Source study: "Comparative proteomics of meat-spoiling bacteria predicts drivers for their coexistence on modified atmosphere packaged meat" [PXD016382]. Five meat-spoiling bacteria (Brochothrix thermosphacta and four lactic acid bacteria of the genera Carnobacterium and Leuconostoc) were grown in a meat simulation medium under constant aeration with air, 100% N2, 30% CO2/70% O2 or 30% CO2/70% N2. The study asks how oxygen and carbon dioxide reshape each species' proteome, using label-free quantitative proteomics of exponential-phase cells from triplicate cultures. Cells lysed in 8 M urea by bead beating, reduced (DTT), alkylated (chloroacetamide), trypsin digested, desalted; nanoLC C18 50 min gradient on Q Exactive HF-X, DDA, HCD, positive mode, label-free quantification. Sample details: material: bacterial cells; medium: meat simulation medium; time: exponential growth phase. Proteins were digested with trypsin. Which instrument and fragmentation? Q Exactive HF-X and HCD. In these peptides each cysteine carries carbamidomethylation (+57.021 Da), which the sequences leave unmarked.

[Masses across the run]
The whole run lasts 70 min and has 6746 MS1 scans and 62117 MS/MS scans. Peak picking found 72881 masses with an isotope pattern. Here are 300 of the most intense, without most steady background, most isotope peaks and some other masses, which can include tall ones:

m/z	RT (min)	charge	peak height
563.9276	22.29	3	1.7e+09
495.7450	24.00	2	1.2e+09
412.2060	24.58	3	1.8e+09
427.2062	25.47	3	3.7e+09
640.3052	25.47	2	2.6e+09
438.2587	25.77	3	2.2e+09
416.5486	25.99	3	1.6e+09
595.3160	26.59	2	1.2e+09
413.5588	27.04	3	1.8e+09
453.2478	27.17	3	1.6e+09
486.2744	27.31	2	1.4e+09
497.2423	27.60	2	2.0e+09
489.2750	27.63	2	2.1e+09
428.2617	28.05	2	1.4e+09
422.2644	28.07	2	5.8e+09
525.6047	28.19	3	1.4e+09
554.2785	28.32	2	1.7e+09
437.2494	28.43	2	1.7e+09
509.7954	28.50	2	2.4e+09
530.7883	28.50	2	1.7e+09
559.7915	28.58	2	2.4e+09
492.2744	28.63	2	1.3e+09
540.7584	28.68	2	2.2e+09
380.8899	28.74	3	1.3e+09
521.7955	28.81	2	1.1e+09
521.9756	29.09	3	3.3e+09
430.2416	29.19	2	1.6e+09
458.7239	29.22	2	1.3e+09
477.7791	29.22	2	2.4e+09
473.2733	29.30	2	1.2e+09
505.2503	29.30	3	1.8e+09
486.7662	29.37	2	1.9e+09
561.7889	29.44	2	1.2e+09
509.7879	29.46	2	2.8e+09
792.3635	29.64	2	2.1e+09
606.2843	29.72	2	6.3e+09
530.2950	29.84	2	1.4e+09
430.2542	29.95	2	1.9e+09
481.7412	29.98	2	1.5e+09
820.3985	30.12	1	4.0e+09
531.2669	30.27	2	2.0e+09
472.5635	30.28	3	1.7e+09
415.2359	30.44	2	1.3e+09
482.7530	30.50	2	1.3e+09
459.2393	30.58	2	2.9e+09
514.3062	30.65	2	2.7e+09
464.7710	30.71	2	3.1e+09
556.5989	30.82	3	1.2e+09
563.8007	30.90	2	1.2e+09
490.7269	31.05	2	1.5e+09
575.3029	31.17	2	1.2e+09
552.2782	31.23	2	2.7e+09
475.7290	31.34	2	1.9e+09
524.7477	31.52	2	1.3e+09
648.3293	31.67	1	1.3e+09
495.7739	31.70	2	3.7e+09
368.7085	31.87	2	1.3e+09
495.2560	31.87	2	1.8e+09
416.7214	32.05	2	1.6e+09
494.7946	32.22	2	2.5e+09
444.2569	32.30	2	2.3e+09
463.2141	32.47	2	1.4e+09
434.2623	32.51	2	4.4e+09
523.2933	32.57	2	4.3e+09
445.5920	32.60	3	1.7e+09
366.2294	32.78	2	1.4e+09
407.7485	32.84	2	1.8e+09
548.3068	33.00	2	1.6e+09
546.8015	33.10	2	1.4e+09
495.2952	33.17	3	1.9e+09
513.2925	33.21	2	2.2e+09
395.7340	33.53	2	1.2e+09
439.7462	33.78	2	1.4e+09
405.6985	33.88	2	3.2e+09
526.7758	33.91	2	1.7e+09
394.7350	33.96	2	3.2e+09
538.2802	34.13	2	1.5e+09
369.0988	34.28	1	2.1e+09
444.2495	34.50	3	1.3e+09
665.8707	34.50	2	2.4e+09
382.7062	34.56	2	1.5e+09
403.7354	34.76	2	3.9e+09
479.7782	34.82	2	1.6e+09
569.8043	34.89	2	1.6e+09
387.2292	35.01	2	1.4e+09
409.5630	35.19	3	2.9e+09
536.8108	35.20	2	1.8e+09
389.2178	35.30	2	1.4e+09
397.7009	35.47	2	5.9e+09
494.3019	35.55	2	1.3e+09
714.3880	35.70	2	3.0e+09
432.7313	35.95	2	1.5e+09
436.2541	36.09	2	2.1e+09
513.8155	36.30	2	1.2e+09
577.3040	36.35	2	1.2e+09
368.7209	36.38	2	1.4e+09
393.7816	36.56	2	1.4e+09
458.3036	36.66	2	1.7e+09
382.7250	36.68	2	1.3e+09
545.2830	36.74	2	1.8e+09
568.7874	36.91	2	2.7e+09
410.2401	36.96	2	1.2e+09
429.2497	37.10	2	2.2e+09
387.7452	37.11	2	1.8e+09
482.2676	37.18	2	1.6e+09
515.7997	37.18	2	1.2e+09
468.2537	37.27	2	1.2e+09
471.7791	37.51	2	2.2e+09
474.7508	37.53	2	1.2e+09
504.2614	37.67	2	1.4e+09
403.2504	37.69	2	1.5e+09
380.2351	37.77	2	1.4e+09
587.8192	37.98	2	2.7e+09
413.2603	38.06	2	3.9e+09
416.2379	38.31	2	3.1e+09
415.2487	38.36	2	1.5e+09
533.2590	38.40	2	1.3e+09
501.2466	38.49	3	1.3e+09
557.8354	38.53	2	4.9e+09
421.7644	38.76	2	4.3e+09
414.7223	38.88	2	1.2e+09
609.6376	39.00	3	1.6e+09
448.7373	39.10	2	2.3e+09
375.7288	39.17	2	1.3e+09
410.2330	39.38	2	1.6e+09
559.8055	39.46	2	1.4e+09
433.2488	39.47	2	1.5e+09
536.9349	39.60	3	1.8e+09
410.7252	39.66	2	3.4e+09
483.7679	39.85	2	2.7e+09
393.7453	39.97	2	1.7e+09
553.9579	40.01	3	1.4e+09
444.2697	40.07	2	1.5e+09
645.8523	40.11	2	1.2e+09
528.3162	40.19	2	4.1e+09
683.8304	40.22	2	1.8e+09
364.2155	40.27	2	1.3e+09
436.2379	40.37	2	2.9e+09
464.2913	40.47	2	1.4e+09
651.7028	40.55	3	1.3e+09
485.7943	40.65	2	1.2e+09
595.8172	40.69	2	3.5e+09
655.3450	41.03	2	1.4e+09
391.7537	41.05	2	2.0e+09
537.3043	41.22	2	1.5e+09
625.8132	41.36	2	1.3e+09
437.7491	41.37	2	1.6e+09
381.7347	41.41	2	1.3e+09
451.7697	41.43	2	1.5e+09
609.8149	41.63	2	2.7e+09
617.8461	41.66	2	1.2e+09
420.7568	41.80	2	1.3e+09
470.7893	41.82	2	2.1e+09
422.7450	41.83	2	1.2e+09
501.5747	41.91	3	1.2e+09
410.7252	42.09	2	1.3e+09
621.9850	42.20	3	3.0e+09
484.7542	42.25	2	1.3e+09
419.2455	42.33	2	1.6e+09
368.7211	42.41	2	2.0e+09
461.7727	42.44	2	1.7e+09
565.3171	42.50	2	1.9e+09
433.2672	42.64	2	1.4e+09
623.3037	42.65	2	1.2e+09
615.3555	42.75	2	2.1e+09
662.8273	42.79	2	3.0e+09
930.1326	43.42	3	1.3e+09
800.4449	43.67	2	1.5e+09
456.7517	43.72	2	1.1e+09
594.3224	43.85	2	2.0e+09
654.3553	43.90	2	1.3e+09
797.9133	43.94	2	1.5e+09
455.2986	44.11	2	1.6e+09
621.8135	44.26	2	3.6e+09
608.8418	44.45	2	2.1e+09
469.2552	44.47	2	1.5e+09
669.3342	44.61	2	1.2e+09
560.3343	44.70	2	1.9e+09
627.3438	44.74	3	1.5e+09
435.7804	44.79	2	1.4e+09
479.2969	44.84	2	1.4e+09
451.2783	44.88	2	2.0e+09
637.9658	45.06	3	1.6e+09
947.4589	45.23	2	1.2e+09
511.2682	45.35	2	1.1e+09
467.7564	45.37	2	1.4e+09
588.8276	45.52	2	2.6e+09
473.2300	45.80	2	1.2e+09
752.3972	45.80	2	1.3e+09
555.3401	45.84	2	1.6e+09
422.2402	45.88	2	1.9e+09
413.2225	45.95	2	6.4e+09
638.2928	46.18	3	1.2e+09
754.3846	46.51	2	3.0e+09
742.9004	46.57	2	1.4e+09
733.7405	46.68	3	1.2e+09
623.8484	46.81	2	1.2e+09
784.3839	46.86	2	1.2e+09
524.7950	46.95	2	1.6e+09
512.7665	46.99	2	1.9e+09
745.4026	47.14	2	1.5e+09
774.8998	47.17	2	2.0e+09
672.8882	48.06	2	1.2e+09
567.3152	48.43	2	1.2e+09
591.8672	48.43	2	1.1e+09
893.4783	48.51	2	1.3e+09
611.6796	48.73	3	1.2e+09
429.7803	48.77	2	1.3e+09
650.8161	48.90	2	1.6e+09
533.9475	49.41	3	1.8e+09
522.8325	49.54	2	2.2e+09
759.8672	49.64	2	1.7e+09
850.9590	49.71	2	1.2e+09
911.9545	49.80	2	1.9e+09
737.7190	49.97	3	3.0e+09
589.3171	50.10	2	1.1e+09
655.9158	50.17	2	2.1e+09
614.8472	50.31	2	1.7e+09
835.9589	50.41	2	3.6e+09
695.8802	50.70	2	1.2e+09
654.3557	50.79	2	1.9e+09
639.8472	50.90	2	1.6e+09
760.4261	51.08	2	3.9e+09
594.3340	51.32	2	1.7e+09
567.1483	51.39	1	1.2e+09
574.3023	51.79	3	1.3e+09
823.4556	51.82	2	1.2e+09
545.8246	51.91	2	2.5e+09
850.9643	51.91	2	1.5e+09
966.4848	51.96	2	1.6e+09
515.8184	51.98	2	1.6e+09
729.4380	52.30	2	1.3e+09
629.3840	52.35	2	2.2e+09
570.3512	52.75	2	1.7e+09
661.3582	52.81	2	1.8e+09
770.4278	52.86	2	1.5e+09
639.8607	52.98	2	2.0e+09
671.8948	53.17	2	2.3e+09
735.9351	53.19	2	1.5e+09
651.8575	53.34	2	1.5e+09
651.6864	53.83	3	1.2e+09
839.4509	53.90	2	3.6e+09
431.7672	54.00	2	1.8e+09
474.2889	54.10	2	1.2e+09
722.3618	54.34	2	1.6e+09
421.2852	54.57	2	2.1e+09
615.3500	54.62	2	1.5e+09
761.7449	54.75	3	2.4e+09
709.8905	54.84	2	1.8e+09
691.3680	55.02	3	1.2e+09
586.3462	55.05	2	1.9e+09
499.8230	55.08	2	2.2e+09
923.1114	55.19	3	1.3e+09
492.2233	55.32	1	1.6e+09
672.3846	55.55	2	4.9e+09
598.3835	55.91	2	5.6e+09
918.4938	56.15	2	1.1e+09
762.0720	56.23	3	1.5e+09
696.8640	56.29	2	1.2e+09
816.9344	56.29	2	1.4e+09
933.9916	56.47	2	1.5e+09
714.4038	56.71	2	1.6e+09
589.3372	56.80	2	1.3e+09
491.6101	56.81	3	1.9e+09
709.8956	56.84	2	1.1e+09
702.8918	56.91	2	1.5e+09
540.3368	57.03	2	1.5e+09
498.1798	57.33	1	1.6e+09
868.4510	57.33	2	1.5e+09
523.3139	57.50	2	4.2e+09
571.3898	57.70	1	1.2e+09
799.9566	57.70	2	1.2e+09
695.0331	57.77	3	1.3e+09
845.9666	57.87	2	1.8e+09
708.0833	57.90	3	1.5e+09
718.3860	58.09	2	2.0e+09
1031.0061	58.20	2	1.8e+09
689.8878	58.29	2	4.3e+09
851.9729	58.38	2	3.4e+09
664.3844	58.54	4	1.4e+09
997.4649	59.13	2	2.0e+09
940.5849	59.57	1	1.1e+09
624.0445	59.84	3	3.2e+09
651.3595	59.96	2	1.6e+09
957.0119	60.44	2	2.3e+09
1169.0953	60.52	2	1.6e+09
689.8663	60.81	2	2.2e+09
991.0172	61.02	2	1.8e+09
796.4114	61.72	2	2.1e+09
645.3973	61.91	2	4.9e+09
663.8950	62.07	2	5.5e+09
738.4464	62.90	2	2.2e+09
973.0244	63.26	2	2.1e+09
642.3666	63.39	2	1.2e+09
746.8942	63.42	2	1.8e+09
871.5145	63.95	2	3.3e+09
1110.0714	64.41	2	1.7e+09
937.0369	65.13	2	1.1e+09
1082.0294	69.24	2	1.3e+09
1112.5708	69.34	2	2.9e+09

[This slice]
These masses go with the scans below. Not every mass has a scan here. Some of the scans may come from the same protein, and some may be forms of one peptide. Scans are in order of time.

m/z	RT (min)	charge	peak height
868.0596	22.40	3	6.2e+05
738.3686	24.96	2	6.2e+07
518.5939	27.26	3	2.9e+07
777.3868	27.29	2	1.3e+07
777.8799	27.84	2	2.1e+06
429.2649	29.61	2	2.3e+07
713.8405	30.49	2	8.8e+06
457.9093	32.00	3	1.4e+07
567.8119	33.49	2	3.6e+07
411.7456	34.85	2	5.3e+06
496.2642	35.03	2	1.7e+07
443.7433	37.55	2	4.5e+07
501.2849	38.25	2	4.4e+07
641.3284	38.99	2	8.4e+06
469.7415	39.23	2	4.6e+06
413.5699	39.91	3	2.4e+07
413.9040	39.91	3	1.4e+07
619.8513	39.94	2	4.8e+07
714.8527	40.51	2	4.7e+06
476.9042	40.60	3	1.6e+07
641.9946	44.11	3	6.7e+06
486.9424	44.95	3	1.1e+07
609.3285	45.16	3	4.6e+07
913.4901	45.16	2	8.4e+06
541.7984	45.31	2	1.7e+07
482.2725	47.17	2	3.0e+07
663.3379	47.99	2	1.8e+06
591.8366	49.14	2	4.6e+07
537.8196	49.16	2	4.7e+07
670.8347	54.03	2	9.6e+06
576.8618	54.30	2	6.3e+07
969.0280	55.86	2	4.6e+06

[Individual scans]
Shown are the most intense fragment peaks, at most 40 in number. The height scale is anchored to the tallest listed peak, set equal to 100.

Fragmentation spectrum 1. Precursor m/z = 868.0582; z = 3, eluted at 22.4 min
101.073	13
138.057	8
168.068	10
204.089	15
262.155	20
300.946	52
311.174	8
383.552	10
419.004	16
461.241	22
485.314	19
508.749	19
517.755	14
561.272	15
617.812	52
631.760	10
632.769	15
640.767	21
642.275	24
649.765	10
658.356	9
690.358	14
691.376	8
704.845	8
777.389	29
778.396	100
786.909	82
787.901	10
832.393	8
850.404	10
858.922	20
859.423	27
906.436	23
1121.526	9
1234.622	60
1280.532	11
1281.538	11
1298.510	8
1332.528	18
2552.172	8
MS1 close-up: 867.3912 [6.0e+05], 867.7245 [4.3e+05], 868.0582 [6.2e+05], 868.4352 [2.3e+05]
Plausible peptides: no peptide assigned

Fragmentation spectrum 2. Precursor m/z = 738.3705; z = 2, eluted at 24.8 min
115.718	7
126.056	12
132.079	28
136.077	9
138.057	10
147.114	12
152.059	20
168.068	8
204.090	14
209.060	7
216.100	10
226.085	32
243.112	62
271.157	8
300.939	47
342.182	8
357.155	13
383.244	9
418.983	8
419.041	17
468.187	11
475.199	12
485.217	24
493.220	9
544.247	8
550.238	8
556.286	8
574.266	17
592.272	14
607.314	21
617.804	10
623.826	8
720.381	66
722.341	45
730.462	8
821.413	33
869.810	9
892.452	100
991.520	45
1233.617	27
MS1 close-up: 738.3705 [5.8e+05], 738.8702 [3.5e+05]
Plausible peptides: {"NQNQVAVDSSNTAK": "99%"}
Protein: Peptidase S41 (CKN69_10255, A0A7Z8CY17)
Fragment assignments: 147.11 -> y1, 216.10 -> int(NT), 226.09 -> b2-NH3, 243.11 -> b2, 342.18 -> int(NQV), 357.16 -> b3, 468.19 -> b4-NH3, 485.22 -> b4, 607.31 -> y6, 722.34 -> y7, 821.41 -> y8, 892.45 -> y9, 991.52 -> y10, 1233.62 -> y12

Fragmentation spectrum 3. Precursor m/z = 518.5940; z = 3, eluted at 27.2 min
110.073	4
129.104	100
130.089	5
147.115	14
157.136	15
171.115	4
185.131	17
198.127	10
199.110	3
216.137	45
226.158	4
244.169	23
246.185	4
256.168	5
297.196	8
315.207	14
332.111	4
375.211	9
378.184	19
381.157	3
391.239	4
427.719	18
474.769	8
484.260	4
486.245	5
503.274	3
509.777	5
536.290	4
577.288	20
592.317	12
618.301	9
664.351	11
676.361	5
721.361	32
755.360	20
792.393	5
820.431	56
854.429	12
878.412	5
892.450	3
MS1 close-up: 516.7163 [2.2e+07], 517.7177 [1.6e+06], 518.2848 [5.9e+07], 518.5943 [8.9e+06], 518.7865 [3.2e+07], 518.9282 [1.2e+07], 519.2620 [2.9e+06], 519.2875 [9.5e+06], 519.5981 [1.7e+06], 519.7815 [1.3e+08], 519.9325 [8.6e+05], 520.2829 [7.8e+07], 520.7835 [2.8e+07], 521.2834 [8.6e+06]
Plausible peptides: {"KTYQQNDVSDEVK": "90%"}
Protein: Peptidase S41 (CKN69_10255, A0A7Z8CY17)
Fragment assignments: 129.10 -> y1-H2O, 130.09 -> y1-NH3, 147.12 -> y1, 246.19 -> y2, 375.21 -> b3-H2O, 577.29 -> y5, 676.36 -> y6, 878.41 -> b7
Probable co-eluting peptide: SKVESNFPK (2+, m/z 518.29): 216.14 -> b2, 244.17 -> y2, 315.21 -> b3, 391.24 -> y3, 592.32 -> y5, 721.36 -> y6, 820.43 -> y7

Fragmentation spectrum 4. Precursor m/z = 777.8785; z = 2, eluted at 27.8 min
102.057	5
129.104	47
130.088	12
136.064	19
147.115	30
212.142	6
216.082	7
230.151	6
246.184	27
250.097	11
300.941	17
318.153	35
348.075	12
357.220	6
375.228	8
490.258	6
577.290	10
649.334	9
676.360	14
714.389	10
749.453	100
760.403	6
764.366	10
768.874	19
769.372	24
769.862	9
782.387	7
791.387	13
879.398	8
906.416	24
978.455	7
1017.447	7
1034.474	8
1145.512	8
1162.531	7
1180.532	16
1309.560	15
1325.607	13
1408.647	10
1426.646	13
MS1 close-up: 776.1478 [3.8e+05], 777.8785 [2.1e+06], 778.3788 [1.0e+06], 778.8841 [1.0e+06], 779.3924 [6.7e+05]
Relative to scan 3, this peptide measures about 0.98 Da heavier. Recurring here: that scan's y1, y2, y5 and y6. Shifted by that mass: scan 3's b7 to 879.40.
Plausible peptides: {"KTYQQN[Deamidated]DVSDEVK": "99%"}
Protein: Peptidase S41 (CKN69_10255, A0A7Z8CY17)
Fragment assignments: 102.06 -> Imm-E, 129.10 -> y1-H2O, 130.09 -> y1-NH3, 147.12 -> y1, 212.14 -> b2-H2O, 230.15 -> b2, 246.18 -> y2, 357.22 -> y3-H2O, 375.23 -> y3, 490.26 -> y4, 577.29 -> y5, 649.33 -> b5, 676.36 -> y6, 764.37 -> b6, 768.87 -> prec-H2O(2+), 769.37 -> prec-NH3(2+), 791.39 -> y7, 879.40 -> b7, 906.42 -> y8, 978.46 -> b8, 1017.45 -> y9-NH3, 1034.47 -> y9, 1145.51 -> y10-NH3, 1162.53 -> y10, 1180.53 -> b10, 1309.56 -> b11, 1325.61 -> y11, 1408.65 -> b12, 1426.65 -> y12

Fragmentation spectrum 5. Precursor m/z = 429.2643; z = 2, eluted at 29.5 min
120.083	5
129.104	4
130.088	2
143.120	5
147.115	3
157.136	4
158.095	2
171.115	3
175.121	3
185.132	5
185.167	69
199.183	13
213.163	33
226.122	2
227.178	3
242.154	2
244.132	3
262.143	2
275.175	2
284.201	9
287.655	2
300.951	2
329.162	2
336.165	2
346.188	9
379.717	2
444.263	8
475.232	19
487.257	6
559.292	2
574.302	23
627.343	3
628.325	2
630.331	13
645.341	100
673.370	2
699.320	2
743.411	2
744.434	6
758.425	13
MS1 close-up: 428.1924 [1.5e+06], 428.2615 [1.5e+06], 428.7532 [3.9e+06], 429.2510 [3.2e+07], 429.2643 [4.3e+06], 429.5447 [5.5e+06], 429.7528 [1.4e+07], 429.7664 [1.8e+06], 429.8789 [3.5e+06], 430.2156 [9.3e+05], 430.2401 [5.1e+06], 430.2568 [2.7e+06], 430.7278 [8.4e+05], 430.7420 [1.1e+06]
Plausible peptides: {"IVEQLQK": "30%", "LVEQIQK": "15%"}
Protein: Magnesium-transporting ATPase (CKN69_02960, A0A7Z8CZQ0), if the peptide is right
Fragment assignments (best match): 130.09 -> y1-NH3, 147.12 -> y1, 185.17 -> a2, 213.16 -> b2, 275.18 -> y2, 627.34 -> y5-H2O, 628.33 -> y5-NH3, 744.43 -> y6

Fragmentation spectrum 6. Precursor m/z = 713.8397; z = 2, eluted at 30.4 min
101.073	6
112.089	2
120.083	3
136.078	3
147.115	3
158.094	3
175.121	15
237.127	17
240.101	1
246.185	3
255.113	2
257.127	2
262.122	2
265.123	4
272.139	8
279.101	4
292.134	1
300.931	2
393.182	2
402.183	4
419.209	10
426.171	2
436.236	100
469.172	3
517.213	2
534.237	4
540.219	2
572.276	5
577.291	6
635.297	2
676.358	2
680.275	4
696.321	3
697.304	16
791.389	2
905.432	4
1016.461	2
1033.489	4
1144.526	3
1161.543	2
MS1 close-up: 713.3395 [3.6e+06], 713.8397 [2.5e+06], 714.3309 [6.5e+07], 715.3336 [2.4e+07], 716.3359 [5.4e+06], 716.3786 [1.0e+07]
Plausible peptides: {"TYQQNDVSDEVK selected as M+1": "99%"}
Protein: Peptidase S41 (CKN69_10255, A0A7Z8CY17)
Fragment assignments: 101.07 -> Imm-Q, 136.08 -> Imm-Y, 147.12 -> y1, 237.13 -> a2, 246.19 -> y2, 265.12 -> b2, 393.18 -> b3, 534.24 -> int(YQQN), 572.28 -> y10-H2O(2+), 577.29 -> y5, 676.36 -> y6, 791.39 -> y7, 905.43 -> y8, 1016.46 -> y9-NH3, 1033.49 -> y9, 1144.53 -> y10-NH3, 1161.54 -> y10

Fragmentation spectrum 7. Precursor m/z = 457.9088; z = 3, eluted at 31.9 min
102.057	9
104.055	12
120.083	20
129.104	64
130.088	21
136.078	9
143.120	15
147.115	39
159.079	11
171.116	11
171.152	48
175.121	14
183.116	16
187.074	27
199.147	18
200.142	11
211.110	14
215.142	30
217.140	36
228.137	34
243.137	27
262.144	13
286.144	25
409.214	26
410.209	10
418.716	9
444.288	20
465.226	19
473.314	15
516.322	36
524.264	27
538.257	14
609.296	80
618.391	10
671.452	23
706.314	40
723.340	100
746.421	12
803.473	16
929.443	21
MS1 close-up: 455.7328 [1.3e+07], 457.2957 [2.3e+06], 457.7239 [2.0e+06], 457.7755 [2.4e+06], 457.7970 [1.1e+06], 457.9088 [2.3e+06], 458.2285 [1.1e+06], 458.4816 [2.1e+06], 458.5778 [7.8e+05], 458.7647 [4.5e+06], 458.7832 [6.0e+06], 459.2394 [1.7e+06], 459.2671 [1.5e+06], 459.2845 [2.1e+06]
Plausible peptides: {"VVMITGDHEATAK": "90%"}
Protein: Magnesium-transporting ATPase (CKN69_02960, A0A7Z8CZQ0)
Fragment assignments: 104.06 -> Imm-M, 130.09 -> y1-NH3, 147.12 -> y1, 171.15 -> a2, 199.15 -> b2, 465.23 -> y9(2+), 929.44 -> y9

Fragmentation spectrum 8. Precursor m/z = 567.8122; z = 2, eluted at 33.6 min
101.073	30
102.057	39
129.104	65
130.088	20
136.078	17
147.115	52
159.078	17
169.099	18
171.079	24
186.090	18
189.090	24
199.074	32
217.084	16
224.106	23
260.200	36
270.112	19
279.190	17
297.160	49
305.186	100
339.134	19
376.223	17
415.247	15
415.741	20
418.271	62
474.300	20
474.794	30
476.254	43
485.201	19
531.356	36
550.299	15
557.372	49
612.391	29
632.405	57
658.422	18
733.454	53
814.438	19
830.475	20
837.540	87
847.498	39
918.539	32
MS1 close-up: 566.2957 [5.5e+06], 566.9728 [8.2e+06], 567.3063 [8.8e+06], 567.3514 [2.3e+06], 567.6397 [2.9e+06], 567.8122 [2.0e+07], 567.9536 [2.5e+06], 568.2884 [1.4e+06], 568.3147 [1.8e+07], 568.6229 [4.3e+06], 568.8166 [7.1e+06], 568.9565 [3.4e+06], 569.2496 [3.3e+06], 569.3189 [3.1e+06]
Plausible peptides: {"ESANTTIIGTK": "99%"}
Protein: Peptidase S41 (CKN69_10255, A0A7Z8CY17)
Fragment assignments: 102.06 -> a1, 129.10 -> y1-H2O, 130.09 -> y1-NH3, 147.12 -> y1, 159.08 -> int(SA), 186.09 -> int(AN), 189.09 -> a2, 199.07 -> b2-H2O, 217.08 -> b2, 270.11 -> b3-H2O, 305.19 -> y3, 415.25 -> y8-H2O(2+), 415.74 -> y8-NH3(2+), 418.27 -> y4, 485.20 -> b5-H2O, 531.36 -> y5, 632.41 -> y6, 733.45 -> y7, 830.48 -> y8-NH3, 847.50 -> y8, 918.54 -> y9

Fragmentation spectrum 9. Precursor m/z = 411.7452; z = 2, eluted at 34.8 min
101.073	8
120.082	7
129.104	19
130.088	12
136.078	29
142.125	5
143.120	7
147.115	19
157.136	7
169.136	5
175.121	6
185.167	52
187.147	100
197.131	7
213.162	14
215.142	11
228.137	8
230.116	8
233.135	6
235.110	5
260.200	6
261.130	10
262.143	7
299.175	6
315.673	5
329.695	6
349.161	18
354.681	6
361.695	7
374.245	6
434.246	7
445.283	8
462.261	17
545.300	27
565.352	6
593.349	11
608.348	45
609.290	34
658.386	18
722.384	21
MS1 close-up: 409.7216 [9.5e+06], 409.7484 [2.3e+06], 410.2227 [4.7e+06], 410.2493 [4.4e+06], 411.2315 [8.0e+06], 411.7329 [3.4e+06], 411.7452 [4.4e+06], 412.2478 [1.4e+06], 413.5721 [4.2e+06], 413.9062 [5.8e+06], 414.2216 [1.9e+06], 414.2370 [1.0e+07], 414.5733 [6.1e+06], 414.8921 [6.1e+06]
Plausible peptides: {"TIYANIK": "99%"}
Protein: Magnesium-transporting ATPase (CKN69_02960, A0A7Z8CZQ0)
Fragment assignments: 129.10 -> y1-H2O, 130.09 -> y1-NH3, 136.08 -> Imm-Y, 147.12 -> y1, 187.15 -> a2, 197.13 -> b2-H2O, 215.14 -> b2, 228.14 -> int(NI), 235.11 -> int(YA), 260.20 -> y2, 299.18 -> int(ANI), 374.25 -> y3, 445.28 -> y4, 608.35 -> y5

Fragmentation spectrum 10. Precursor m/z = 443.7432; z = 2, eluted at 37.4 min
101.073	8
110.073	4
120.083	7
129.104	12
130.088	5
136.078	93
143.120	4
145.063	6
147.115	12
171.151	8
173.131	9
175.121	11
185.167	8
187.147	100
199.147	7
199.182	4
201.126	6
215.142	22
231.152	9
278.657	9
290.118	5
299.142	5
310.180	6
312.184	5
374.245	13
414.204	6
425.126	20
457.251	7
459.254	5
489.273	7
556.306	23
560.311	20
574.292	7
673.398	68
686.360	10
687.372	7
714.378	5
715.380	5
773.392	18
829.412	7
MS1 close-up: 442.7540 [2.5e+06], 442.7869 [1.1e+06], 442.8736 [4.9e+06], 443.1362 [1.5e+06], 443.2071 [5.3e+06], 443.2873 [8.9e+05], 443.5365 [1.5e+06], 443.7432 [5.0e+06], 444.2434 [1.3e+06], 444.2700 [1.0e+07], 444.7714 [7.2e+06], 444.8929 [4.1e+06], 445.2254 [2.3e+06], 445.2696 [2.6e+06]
Plausible peptides: {"LSTQFYK": "99%"}
Protein: Peptidase S41 (CKN69_10255, A0A7Z8CY17)
Fragment assignments: 101.07 -> Imm-Q, 120.08 -> Imm-F, 129.10 -> y1-H2O, 130.09 -> y1-NH3, 136.08 -> Imm-Y, 147.12 -> y1, 173.13 -> a2, 201.13 -> b2, 310.18 -> y2, 457.25 -> y3, 686.36 -> y5, 773.39 -> y6
Probable co-eluting peptide: TIIADGGIK (2+, m/z 444.27): 215.14 -> b2, 374.25 -> y4, 489.27 -> y5, 560.31 -> y6, 673.40 -> y7

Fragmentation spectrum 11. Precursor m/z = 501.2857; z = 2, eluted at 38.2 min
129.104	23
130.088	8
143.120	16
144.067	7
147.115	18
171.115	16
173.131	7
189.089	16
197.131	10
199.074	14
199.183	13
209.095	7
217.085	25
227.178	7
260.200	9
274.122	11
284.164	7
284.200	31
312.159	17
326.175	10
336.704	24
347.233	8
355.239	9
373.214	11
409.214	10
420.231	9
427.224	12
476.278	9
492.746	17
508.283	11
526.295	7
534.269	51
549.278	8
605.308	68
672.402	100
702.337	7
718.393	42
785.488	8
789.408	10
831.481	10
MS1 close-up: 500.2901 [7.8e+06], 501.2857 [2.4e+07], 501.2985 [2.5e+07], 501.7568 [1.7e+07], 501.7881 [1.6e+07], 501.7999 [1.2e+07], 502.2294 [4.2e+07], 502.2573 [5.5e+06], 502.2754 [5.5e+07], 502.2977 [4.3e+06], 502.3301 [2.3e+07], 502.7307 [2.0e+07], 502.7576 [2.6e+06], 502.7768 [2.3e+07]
Plausible peptides: {"DTIPVETVK": "99%"}
Protein: Peptidase S41 (CKN69_10255, A0A7Z8CY17)
Fragment assignments: 129.10 -> y1-H2O, 130.09 -> y1-NH3, 147.12 -> y1, 189.09 -> a2, 197.13 -> int(PV), 199.07 -> b2-H2O, 217.09 -> b2, 312.16 -> b3-H2O, 326.18 -> int(PVE), 336.70 -> y6(2+), 347.23 -> y3, 409.21 -> b4-H2O, 427.22 -> b4, 476.28 -> y4, 508.28 -> b5-H2O, 526.30 -> b5, 672.40 -> y6, 785.49 -> y7
Probable co-eluting peptide: GIILAGGSGTR (2+, m/z 501.30): 171.12 -> b2, 284.20 -> b3, 534.27 -> y6, 605.31 -> y7, 718.39 -> y8, 831.48 -> y9

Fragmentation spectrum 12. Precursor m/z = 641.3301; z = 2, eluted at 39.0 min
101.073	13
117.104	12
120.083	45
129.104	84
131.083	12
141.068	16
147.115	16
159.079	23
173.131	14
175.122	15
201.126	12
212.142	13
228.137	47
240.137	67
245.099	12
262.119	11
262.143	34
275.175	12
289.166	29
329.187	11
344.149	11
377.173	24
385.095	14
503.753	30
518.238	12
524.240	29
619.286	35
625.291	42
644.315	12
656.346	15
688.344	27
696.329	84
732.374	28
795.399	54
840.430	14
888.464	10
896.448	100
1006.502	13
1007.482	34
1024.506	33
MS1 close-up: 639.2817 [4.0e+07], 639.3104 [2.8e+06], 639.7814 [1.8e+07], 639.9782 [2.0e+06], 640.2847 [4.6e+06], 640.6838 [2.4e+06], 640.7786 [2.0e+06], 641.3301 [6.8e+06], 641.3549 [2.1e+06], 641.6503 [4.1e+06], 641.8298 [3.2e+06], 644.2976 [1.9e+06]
Plausible peptides: {"GTVQTVATFDDK": "99%"}
Protein: Peptidase S41 (CKN69_10255, A0A7Z8CY17)
Fragment assignments: 101.07 -> Imm-Q, 120.08 -> Imm-F, 129.10 -> y1-H2O, 131.08 -> a2, 141.07 -> b2-H2O, 147.12 -> y1, 159.08 -> b2, 173.13 -> int(TV-CO), 201.13 -> int(TV), 228.14 -> int(VQ), 240.14 -> b3-H2O, 262.14 -> y2, 329.19 -> int(TVQ), 377.17 -> y3, 503.75 -> y9-H2O(2+), 524.24 -> y4, 625.29 -> y5, 696.33 -> y6, 795.40 -> y7, 888.46 -> b9-NH3, 896.45 -> y8, 1006.50 -> y9-H2O, 1007.48 -> y9-NH3, 1024.51 -> y9
Probable co-eluting peptide: ADFNVPM[Oxidation]KDGVITNDNR (3+, m/z 641.32): 175.12 -> y1, 289.17 -> y2, 518.24 -> y4, 619.29 -> y5, 644.32 -> b6, 732.37 -> y6

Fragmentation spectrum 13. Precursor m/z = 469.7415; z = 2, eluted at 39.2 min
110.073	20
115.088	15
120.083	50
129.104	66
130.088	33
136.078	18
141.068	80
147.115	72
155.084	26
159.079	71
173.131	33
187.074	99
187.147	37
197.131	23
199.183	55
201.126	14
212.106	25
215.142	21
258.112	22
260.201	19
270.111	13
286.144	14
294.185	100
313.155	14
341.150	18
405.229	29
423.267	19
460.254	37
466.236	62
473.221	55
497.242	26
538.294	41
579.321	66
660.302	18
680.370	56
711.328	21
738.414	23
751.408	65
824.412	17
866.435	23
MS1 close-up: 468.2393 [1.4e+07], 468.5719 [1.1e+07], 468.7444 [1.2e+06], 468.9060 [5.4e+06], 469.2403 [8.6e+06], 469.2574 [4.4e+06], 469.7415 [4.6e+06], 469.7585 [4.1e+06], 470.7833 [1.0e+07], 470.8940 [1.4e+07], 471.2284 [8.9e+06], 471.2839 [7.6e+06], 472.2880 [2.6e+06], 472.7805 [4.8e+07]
Plausible peptides: {"ADATLGDFK selected as M+1": "99%"}
Protein: Peptidase S41 (CKN69_10255, A0A7Z8CY17)
Fragment assignments: 120.08 -> Imm-F, 129.10 -> y1-H2O, 130.09 -> y1-NH3, 147.12 -> y1, 159.08 -> a2, 187.07 -> b2, 187.15 -> int(TL-CO), 197.13 -> int(TL-H2O), 215.14 -> int(TL), 258.11 -> b3, 286.14 -> int(LGD), 294.19 -> y2, 341.15 -> b4-H2O, 466.24 -> y4, 579.32 -> y5, 680.37 -> y6, 751.41 -> y7, 866.44 -> y8

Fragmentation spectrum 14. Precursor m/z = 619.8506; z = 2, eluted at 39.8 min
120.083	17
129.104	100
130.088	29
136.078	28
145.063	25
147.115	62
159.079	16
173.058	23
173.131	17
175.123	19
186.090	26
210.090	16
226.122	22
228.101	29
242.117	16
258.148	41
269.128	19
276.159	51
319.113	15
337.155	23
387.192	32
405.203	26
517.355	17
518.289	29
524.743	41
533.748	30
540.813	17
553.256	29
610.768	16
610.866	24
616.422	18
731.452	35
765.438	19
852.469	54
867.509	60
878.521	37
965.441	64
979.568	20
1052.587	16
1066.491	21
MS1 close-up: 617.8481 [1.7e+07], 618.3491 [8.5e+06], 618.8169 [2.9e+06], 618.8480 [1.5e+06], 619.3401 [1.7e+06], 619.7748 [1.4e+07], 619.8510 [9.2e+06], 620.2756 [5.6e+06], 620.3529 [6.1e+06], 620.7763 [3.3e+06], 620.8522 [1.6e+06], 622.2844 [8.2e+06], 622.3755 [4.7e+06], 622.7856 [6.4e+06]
Plausible peptides: {"GTTTFDVTLKR": "99%"}
Protein: Peptidase S41 (CKN69_10255, A0A7Z8CY17)
Fragment assignments: 120.08 -> Imm-F, 159.08 -> b2, 175.12 -> y1, 242.12 -> b3-H2O, 517.36 -> y4, 540.81 -> y9(2+), 616.42 -> y5, 731.45 -> y6, 878.52 -> y7, 979.57 -> y8

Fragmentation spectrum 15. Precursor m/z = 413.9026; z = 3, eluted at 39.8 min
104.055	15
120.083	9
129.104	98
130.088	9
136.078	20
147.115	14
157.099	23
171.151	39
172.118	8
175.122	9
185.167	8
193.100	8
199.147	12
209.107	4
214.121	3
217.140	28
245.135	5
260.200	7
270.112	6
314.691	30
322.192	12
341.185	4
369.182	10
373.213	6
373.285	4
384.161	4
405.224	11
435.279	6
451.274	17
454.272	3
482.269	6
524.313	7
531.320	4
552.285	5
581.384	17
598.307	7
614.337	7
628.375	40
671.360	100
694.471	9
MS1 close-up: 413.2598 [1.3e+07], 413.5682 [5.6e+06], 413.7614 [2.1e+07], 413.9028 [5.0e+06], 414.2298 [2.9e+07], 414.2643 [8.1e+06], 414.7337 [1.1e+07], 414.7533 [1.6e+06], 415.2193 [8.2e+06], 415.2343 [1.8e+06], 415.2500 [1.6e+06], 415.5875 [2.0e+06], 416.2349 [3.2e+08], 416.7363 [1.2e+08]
Plausible peptides: {"ENKPFVYTIK selected as M+1": "15%", "GTTTFDVTLKR selected as M+1": "15%"}
Fragment assignments (best match): 120.08 -> Imm-F, 130.09 -> y1-NH3, 136.08 -> Imm-Y, 147.12 -> y1, 172.12 -> y3-H2O(2+), 260.20 -> y2, 524.31 -> y4, 598.31 -> b5-H2O

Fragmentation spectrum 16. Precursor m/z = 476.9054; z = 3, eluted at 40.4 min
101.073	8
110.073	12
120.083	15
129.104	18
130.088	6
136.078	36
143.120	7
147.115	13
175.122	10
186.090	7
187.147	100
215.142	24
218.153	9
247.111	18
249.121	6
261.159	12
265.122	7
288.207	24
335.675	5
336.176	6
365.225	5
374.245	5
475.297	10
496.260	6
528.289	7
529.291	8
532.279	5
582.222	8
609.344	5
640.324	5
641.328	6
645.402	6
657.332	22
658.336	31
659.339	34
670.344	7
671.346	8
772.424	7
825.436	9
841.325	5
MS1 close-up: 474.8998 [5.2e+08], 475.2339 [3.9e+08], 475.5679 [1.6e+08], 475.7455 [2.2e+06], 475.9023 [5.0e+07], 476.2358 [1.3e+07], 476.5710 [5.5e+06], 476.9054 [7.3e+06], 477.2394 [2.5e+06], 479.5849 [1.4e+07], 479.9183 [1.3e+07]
Plausible peptides: {"VDDHDMAGLTLNK": "90%"}
Protein: Peptidase S41 (CKN69_10255, A0A7Z8CY17)
Fragment assignments: 110.07 -> Imm-H, 129.10 -> y1-H2O, 130.09 -> y1-NH3, 147.12 -> y1, 261.16 -> y2, 374.25 -> y3, 475.30 -> y4, 582.22 -> b5, 645.40 -> y6, 841.33 -> b8

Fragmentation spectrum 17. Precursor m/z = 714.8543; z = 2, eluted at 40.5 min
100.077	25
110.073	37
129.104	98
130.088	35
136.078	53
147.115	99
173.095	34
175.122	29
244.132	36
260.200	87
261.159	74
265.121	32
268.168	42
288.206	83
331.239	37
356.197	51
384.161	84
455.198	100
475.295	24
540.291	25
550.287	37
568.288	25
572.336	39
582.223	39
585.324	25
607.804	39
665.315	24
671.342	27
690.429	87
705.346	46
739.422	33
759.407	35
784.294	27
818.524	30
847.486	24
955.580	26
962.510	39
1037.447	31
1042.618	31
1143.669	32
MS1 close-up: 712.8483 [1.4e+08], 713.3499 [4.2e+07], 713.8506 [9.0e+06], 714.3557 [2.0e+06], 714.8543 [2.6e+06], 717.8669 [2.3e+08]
The same neutral mass as scan 16, at another charge and at about the same time. Recurring here: that scan's b5, y1, y2 and y4.
Plausible peptides: {"VDDHDMAGLTLNK": "99%"}
Protein: Peptidase S41 (CKN69_10255, A0A7Z8CY17)
Fragment assignments: 110.07 -> Imm-H, 129.10 -> y1-H2O, 130.09 -> y1-NH3, 147.12 -> y1, 244.13 -> y2-NH3, 261.16 -> y2, 475.30 -> y4, 550.29 -> y10(2+), 582.22 -> b5, 607.80 -> y11(2+), 665.32 -> y12(2+), 784.29 -> b7, 847.49 -> y8, 962.51 -> y9, 1037.45 -> b10-H2O

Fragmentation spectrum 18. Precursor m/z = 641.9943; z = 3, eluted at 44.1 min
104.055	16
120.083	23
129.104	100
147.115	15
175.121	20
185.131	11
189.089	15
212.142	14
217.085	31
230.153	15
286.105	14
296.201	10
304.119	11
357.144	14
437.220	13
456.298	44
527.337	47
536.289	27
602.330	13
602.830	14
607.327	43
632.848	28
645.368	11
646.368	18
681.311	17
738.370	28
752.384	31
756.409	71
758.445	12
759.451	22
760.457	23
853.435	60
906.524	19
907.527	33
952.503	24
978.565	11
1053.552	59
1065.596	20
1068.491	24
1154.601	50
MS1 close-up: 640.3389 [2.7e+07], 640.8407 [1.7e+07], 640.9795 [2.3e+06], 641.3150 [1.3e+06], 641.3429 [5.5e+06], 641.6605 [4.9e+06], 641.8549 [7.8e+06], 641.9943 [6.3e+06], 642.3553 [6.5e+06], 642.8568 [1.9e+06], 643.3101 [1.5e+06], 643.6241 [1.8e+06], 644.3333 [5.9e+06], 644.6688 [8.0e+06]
Plausible peptides: {"HGEIVAMTGDGVNDAPALR selected as M+1": "99%"}
Protein: Magnesium-transporting ATPase (CKN69_02960, A0A7Z8CZQ0)
Fragment assignments: 104.06 -> Imm-M, 175.12 -> y1, 437.22 -> b4, 456.30 -> y4, 527.34 -> y5, 536.29 -> b5, 607.33 -> b6, 738.37 -> b7, 756.41 -> y7, 1068.49 -> b11

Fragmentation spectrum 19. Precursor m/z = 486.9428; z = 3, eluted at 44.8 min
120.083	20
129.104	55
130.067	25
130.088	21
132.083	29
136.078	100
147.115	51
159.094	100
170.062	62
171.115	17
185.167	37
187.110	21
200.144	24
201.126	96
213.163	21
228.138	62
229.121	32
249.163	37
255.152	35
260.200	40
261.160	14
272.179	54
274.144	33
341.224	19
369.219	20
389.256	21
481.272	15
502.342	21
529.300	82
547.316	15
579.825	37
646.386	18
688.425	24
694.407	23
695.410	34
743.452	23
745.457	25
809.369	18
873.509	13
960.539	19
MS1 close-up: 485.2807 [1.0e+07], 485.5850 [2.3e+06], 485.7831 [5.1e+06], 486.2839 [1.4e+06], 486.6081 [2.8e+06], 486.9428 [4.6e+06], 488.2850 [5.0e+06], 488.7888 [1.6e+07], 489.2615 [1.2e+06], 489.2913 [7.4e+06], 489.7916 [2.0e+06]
Plausible peptides: {"WLTPSGQWINKK selected as M+1": "99%"}
Protein: Peptidase S41 (CKN69_10255, A0A7Z8CY17)
Fragment assignments: 129.10 -> y1-H2O, 130.09 -> y1-NH3, 147.12 -> y1, 159.09 -> Imm-W, 272.18 -> a2, 389.26 -> y3, 502.34 -> y4, 529.30 -> y9(2+), 579.83 -> y10(2+), 688.43 -> y5, 873.51 -> y7, 960.54 -> y8

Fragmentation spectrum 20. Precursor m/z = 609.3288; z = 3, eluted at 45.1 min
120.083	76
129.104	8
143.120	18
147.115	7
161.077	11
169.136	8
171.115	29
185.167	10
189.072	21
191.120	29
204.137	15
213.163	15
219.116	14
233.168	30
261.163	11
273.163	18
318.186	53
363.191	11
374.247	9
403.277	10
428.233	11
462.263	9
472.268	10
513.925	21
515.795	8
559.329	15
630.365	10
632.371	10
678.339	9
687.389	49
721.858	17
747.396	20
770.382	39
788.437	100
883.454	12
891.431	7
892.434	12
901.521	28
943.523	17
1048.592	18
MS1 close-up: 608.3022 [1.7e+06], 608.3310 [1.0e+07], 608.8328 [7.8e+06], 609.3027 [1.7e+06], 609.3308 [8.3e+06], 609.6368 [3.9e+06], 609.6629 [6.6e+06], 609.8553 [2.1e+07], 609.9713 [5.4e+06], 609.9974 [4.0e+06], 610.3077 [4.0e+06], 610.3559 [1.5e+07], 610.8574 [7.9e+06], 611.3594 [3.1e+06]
Plausible peptides: {"AFQTAHNLPVDGIVTDK": "90%"}
Protein: Peptidase S41 (CKN69_10255, A0A7Z8CY17)
Fragment assignments: 120.08 -> Imm-F, 129.10 -> y1-H2O, 147.12 -> y1, 191.12 -> a2, 219.12 -> b2, 363.19 -> y3, 462.26 -> y4, 472.27 -> y9(2+), 632.37 -> y6, 747.40 -> y7, 883.45 -> b8, 943.52 -> y9
Probable co-eluting peptide: VAFITGAGQGIGK (2+, m/z 609.86): 171.12 -> b2, 204.14 -> y2, 318.19 -> b3, 374.25 -> y4, 559.33 -> y6, 630.37 -> y7, 687.39 -> y8, 788.44 -> y9, 901.52 -> y10, 1048.59 -> y11

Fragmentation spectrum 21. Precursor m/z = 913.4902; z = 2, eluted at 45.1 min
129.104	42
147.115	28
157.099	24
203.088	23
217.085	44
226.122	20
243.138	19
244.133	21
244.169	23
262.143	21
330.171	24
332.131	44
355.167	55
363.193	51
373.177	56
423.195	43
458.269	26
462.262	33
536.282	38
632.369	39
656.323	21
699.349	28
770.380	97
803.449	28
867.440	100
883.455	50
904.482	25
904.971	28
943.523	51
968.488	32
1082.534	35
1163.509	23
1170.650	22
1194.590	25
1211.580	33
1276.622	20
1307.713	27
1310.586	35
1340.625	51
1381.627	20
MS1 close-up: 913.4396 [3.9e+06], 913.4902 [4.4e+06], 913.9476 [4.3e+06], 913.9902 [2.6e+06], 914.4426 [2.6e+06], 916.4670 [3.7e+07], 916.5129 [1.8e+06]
Same neutral mass as scan 20, in a different charge state and at about the same time. The peaks in common include that scan's b8, y1, y3, y4, y6 and y9.
Plausible peptides: {"AFQTAHNLPVDGIVTDK": "99%"}
Protein: Peptidase S41 (CKN69_10255, A0A7Z8CY17)
Fragment assignments: 129.10 -> y1-H2O, 147.12 -> y1, 244.13 -> y2-H2O, 262.14 -> y2, 363.19 -> y3, 462.26 -> y4, 632.37 -> y6, 656.32 -> b6, 883.46 -> b8, 904.48 -> prec-H2O(2+), 904.97 -> prec-NH3(2+), 943.52 -> y9, 1170.65 -> y11, 1307.71 -> y12
Probable co-eluting peptide: MAELAFEDQCTTANPK (2+, m/z 913.42): 203.09 -> b2, 244.17 -> y2, 332.13 -> b3, 1163.51 -> y10, 1310.59 -> y11, 1381.63 -> y12

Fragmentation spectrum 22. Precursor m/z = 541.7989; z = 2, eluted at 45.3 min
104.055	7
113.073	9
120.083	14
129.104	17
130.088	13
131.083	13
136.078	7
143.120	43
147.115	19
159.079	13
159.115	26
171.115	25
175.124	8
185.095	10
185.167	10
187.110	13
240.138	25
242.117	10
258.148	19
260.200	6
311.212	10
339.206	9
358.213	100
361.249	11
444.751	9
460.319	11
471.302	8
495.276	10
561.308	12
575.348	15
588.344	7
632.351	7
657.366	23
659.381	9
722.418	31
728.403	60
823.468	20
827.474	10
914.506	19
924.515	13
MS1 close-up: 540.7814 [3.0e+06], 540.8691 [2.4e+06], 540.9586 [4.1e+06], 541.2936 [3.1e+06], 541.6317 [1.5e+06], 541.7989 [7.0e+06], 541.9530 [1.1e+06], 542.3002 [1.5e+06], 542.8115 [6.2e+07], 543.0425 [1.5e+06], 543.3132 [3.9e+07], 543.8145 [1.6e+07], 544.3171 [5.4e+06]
Against scan 14, the neutral mass is about 156.10 Da lighter. Shared peaks include scan 14's b2. Moved by the same mass: scan 14's y4 to 361.25 (y3 here), y5 to 460.32 (y4 here), y6 to 575.35 (y5 here), y7 to 722.42 (y6 here), y8 to 823.47 (y7 here).
Plausible peptides: {"GTTTFDVTLK": "99%"}
Protein: Peptidase S41 (CKN69_10255, A0A7Z8CY17)
Fragment assignments: 120.08 -> Imm-F, 129.10 -> y1-H2O, 130.09 -> y1-NH3, 131.08 -> a2, 147.12 -> y1, 159.08 -> b2, 242.12 -> b3-H2O, 260.20 -> y2, 361.25 -> y3, 460.32 -> y4, 575.35 -> y5, 722.42 -> y6, 823.47 -> y7, 924.52 -> y8

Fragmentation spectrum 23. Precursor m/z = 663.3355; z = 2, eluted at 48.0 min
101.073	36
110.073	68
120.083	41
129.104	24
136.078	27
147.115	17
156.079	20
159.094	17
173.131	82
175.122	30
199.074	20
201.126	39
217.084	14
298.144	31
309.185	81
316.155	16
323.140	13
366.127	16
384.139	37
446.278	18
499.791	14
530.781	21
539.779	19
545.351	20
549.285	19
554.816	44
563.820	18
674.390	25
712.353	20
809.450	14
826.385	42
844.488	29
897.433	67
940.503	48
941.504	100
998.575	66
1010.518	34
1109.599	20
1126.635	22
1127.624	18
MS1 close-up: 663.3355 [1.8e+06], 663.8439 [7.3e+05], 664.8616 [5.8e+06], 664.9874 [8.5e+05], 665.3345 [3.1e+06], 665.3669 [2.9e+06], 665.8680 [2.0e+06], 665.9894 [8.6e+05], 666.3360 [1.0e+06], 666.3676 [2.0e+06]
Plausible peptides: {"ESVLANYTWSR": "99%"}
Protein: Magnesium-transporting ATPase (CKN69_02960, A0A7Z8CZQ0)
Fragment assignments: 136.08 -> Imm-Y, 159.09 -> Imm-W, 175.12 -> y1, 199.07 -> b2-H2O, 217.08 -> b2, 298.14 -> b3-H2O, 316.16 -> b3, 549.29 -> y4, 712.35 -> y5, 826.39 -> y6, 897.43 -> y7, 1010.52 -> y8, 1109.60 -> y9

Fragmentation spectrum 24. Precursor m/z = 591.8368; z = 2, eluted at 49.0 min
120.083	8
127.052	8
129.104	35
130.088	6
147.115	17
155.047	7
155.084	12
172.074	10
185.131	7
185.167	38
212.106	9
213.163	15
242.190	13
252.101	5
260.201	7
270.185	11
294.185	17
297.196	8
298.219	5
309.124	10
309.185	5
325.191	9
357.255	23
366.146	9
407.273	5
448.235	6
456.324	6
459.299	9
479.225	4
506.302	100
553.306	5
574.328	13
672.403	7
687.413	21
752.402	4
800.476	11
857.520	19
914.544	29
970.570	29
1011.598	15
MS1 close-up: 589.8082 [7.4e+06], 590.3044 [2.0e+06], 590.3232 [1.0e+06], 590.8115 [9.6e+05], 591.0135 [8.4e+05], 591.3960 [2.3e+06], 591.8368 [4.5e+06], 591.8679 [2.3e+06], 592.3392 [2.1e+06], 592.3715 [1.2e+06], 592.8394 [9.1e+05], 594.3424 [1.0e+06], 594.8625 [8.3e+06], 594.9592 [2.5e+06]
Plausible peptides: {"GNPGGLLDQALK": "99%"}
Protein: Peptidase S41 (CKN69_10255, A0A7Z8CY17)
Fragment assignments: 129.10 -> y1-H2O, 130.09 -> y1-NH3, 147.12 -> y1, 155.05 -> b2-NH3, 155.08 -> int(PG), 172.07 -> b2, 185.13 -> int(AL), 212.11 -> int(NP), 242.19 -> y2-H2O, 252.10 -> b3-NH3, 260.20 -> y2, 309.12 -> b4-NH3, 325.19 -> int(PGGL), 366.15 -> b5-NH3, 459.30 -> y4, 506.30 -> y10(2+), 553.31 -> int(PGGLLD), 574.33 -> y5, 687.41 -> y6, 857.52 -> y8, 914.54 -> y9, 1011.60 -> y10
Probable co-eluting peptide: IVGLQTDVPLK (2+, m/z 591.87): 213.16 -> b2, 270.19 -> b3, 357.26 -> y3, 456.32 -> y4, 672.40 -> y6, 970.57 -> y9

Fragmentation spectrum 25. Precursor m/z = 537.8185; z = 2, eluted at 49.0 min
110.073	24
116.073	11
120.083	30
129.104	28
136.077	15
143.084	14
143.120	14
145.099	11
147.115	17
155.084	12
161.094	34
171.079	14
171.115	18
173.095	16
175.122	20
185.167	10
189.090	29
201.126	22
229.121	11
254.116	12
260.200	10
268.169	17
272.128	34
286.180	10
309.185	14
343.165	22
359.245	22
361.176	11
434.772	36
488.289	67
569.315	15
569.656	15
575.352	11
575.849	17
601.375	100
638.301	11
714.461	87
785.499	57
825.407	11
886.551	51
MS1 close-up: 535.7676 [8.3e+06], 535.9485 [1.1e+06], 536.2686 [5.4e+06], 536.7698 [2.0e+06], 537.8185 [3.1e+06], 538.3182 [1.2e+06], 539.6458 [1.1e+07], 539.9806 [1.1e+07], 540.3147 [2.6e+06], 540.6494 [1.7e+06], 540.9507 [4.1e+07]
Plausible peptides: {"TSTALIEALR": "99%"}
Protein: Peptidase S41 (CKN69_10255, A0A7Z8CY17)
Fragment assignments: 145.10 -> int(TA-CO), 155.08 -> int(TA-H2O), 161.09 -> a2, 171.08 -> b2-H2O, 173.10 -> int(TA), 175.12 -> y1, 189.09 -> b2, 268.17 -> int(TAL-H2O), 272.13 -> b3-H2O, 286.18 -> int(TAL), 343.17 -> b4-H2O, 359.25 -> y3, 361.18 -> b4, 434.77 -> y8-H2O(2+), 488.29 -> y4, 601.38 -> y5, 714.46 -> y6, 785.50 -> y7, 886.55 -> y8

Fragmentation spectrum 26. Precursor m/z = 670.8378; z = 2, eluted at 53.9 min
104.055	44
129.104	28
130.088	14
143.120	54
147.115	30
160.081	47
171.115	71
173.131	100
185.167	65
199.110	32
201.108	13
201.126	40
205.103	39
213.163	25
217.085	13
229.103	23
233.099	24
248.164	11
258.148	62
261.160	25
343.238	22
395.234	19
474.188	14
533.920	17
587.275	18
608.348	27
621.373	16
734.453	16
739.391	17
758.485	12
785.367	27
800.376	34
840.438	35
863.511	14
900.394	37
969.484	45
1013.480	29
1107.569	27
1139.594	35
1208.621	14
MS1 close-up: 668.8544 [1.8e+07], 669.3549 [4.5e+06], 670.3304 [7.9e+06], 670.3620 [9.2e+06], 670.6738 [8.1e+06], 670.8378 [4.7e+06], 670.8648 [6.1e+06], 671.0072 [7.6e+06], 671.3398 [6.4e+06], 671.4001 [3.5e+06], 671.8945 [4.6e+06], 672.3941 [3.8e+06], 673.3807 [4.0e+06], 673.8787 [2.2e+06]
Plausible peptides: {"MTDEELFEVVK selected as M+1": "90%"}
Protein: Magnesium-transporting ATPase (CKN69_02960, A0A7Z8CZQ0)
Fragment assignments: 104.06 -> Imm-M, 129.10 -> y1-H2O, 130.09 -> y1-NH3, 147.12 -> y1, 205.10 -> a2, 233.10 -> b2, 621.37 -> y5, 734.45 -> y6, 1107.57 -> y9, 1208.62 -> y10

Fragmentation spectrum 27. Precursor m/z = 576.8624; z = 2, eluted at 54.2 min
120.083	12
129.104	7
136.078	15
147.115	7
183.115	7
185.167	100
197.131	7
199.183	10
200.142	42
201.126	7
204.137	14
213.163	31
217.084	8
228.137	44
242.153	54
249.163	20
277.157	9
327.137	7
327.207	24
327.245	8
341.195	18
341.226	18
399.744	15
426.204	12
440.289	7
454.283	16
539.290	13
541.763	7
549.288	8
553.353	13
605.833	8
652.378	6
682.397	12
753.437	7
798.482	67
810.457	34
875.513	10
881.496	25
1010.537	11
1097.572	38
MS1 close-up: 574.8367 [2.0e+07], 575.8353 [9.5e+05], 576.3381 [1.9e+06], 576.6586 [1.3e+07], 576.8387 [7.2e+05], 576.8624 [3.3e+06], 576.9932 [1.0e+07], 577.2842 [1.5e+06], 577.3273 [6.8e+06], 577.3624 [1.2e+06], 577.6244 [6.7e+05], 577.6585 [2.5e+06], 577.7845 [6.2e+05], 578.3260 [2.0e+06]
Plausible peptides: {"AGLLPNDVILK": "90%"}
Protein: Peptidase S41 (CKN69_10255, A0A7Z8CY17)
Fragment assignments: 129.10 -> y1-H2O, 147.12 -> y1, 242.15 -> b3, 399.74 -> y7(2+), 798.48 -> y7, 875.51 -> b9-H2O

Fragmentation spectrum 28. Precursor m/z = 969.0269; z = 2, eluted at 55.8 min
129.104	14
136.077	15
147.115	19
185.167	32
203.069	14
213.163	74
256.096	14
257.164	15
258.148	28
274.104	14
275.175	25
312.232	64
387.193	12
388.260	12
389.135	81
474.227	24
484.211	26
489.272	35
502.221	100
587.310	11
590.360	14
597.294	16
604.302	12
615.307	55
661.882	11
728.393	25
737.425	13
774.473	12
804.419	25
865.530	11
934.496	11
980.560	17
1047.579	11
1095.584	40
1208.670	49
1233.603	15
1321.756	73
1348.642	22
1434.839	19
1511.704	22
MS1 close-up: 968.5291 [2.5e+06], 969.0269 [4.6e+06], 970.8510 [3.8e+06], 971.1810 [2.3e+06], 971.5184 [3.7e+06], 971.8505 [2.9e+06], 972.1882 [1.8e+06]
Plausible peptides: {"DSADLILLDDKFTTIQK selected as M+1": "90%"}
Fragment assignments: 129.10 -> y1-H2O, 147.12 -> y1, 203.07 -> b2, 256.10 -> b3-H2O, 257.16 -> y2-H2O, 258.15 -> y2-NH3, 274.10 -> b3, 275.18 -> y2, 387.19 -> int(SADL), 388.26 -> y3, 389.14 -> b4, 474.23 -> a5, 484.21 -> b5-H2O, 502.22 -> b5, 587.31 -> a6, 590.36 -> y5, 597.29 -> b6-H2O, 615.31 -> b6, 728.39 -> b7, 737.43 -> y6, 774.47 -> y13(2+), 865.53 -> y7, 980.56 -> y8, 1095.58 -> y9, 1208.67 -> y10, 1321.76 -> y11, 1434.84 -> y12

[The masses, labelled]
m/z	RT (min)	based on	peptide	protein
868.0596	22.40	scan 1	not assigned	-
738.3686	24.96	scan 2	NQNQVAVDSSNTAK	Peptidase S41 (A0A7Z8CY17)
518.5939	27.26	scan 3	KTYQQNDVSDEVK	Peptidase S41 (A0A7Z8CY17)
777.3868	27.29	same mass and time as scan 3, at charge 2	KTYQQNDVSDEVK	Peptidase S41 (A0A7Z8CY17)
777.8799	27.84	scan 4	KTYQQN[Deamidated]DVSDEVK	Peptidase S41 (A0A7Z8CY17)
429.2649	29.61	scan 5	IVEQLQK (only a guess)	Magnesium-transporting ATPase (A0A7Z8CZQ0), if the peptide is right
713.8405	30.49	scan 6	TYQQNDVSDEVK selected as M+1	Peptidase S41 (A0A7Z8CY17)
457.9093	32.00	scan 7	VVMITGDHEATAK	Magnesium-transporting ATPase (A0A7Z8CZQ0)
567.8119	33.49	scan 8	ESANTTIIGTK	Peptidase S41 (A0A7Z8CY17)
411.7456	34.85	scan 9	TIYANIK	Magnesium-transporting ATPase (A0A7Z8CZQ0)
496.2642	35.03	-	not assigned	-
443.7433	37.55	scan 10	LSTQFYK	Peptidase S41 (A0A7Z8CY17)
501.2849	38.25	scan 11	DTIPVETVK	Peptidase S41 (A0A7Z8CY17)
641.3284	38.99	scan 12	GTVQTVATFDDK	Peptidase S41 (A0A7Z8CY17)
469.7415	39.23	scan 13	ADATLGDFK selected as M+1	Peptidase S41 (A0A7Z8CY17)
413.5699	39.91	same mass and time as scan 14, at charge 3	GTTTFDVTLKR	Peptidase S41 (A0A7Z8CY17)
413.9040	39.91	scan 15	ENKPFVYTIK selected as M+1 (only a guess)	-
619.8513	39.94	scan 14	GTTTFDVTLKR	Peptidase S41 (A0A7Z8CY17)
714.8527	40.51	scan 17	VDDHDMAGLTLNK	Peptidase S41 (A0A7Z8CY17)
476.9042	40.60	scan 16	VDDHDMAGLTLNK	Peptidase S41 (A0A7Z8CY17)
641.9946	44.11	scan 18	HGEIVAMTGDGVNDAPALR selected as M+1	Magnesium-transporting ATPase (A0A7Z8CZQ0)
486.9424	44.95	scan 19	WLTPSGQWINKK selected as M+1	Peptidase S41 (A0A7Z8CY17)
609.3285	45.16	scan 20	AFQTAHNLPVDGIVTDK	Peptidase S41 (A0A7Z8CY17)
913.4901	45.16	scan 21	AFQTAHNLPVDGIVTDK	Peptidase S41 (A0A7Z8CY17)
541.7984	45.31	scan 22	GTTTFDVTLK	Peptidase S41 (A0A7Z8CY17)
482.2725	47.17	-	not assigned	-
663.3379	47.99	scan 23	ESVLANYTWSR	Magnesium-transporting ATPase (A0A7Z8CZQ0)
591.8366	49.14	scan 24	GNPGGLLDQALK	Peptidase S41 (A0A7Z8CY17)
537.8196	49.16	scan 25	TSTALIEALR	Peptidase S41 (A0A7Z8CY17)
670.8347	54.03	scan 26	MTDEELFEVVK selected as M+1	Magnesium-transporting ATPase (A0A7Z8CZQ0)
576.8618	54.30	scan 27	AGLLPNDVILK	Peptidase S41 (A0A7Z8CY17)
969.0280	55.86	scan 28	DSADLILLDDKFTTIQK selected as M+1	-

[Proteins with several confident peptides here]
- Scans 2, 3, 4, 6, 8, 10, 11, 12, 13, 14, 16, 17, 19, 20, 21, 22, 24, 25 and 27: 16 peptides of Peptidase S41 (CKN69_10255, A0A7Z8CY17). These scans cover residues 44-57, 72-78, 149-172, 192-211, 258-269, 296-304, 330-340, 345-356, 366-377, 400-412 and 442-468 of its 488 residues.
- Scans 7, 9, 18, 23 and 26: 5 peptides of Magnesium-transporting ATPase (CKN69_02960, A0A7Z8CZQ0). These scans cover residues 574-586, 611-621, 644-662, 703-709 and 786-796 of its 921 residues. Scan 5 may belong here too.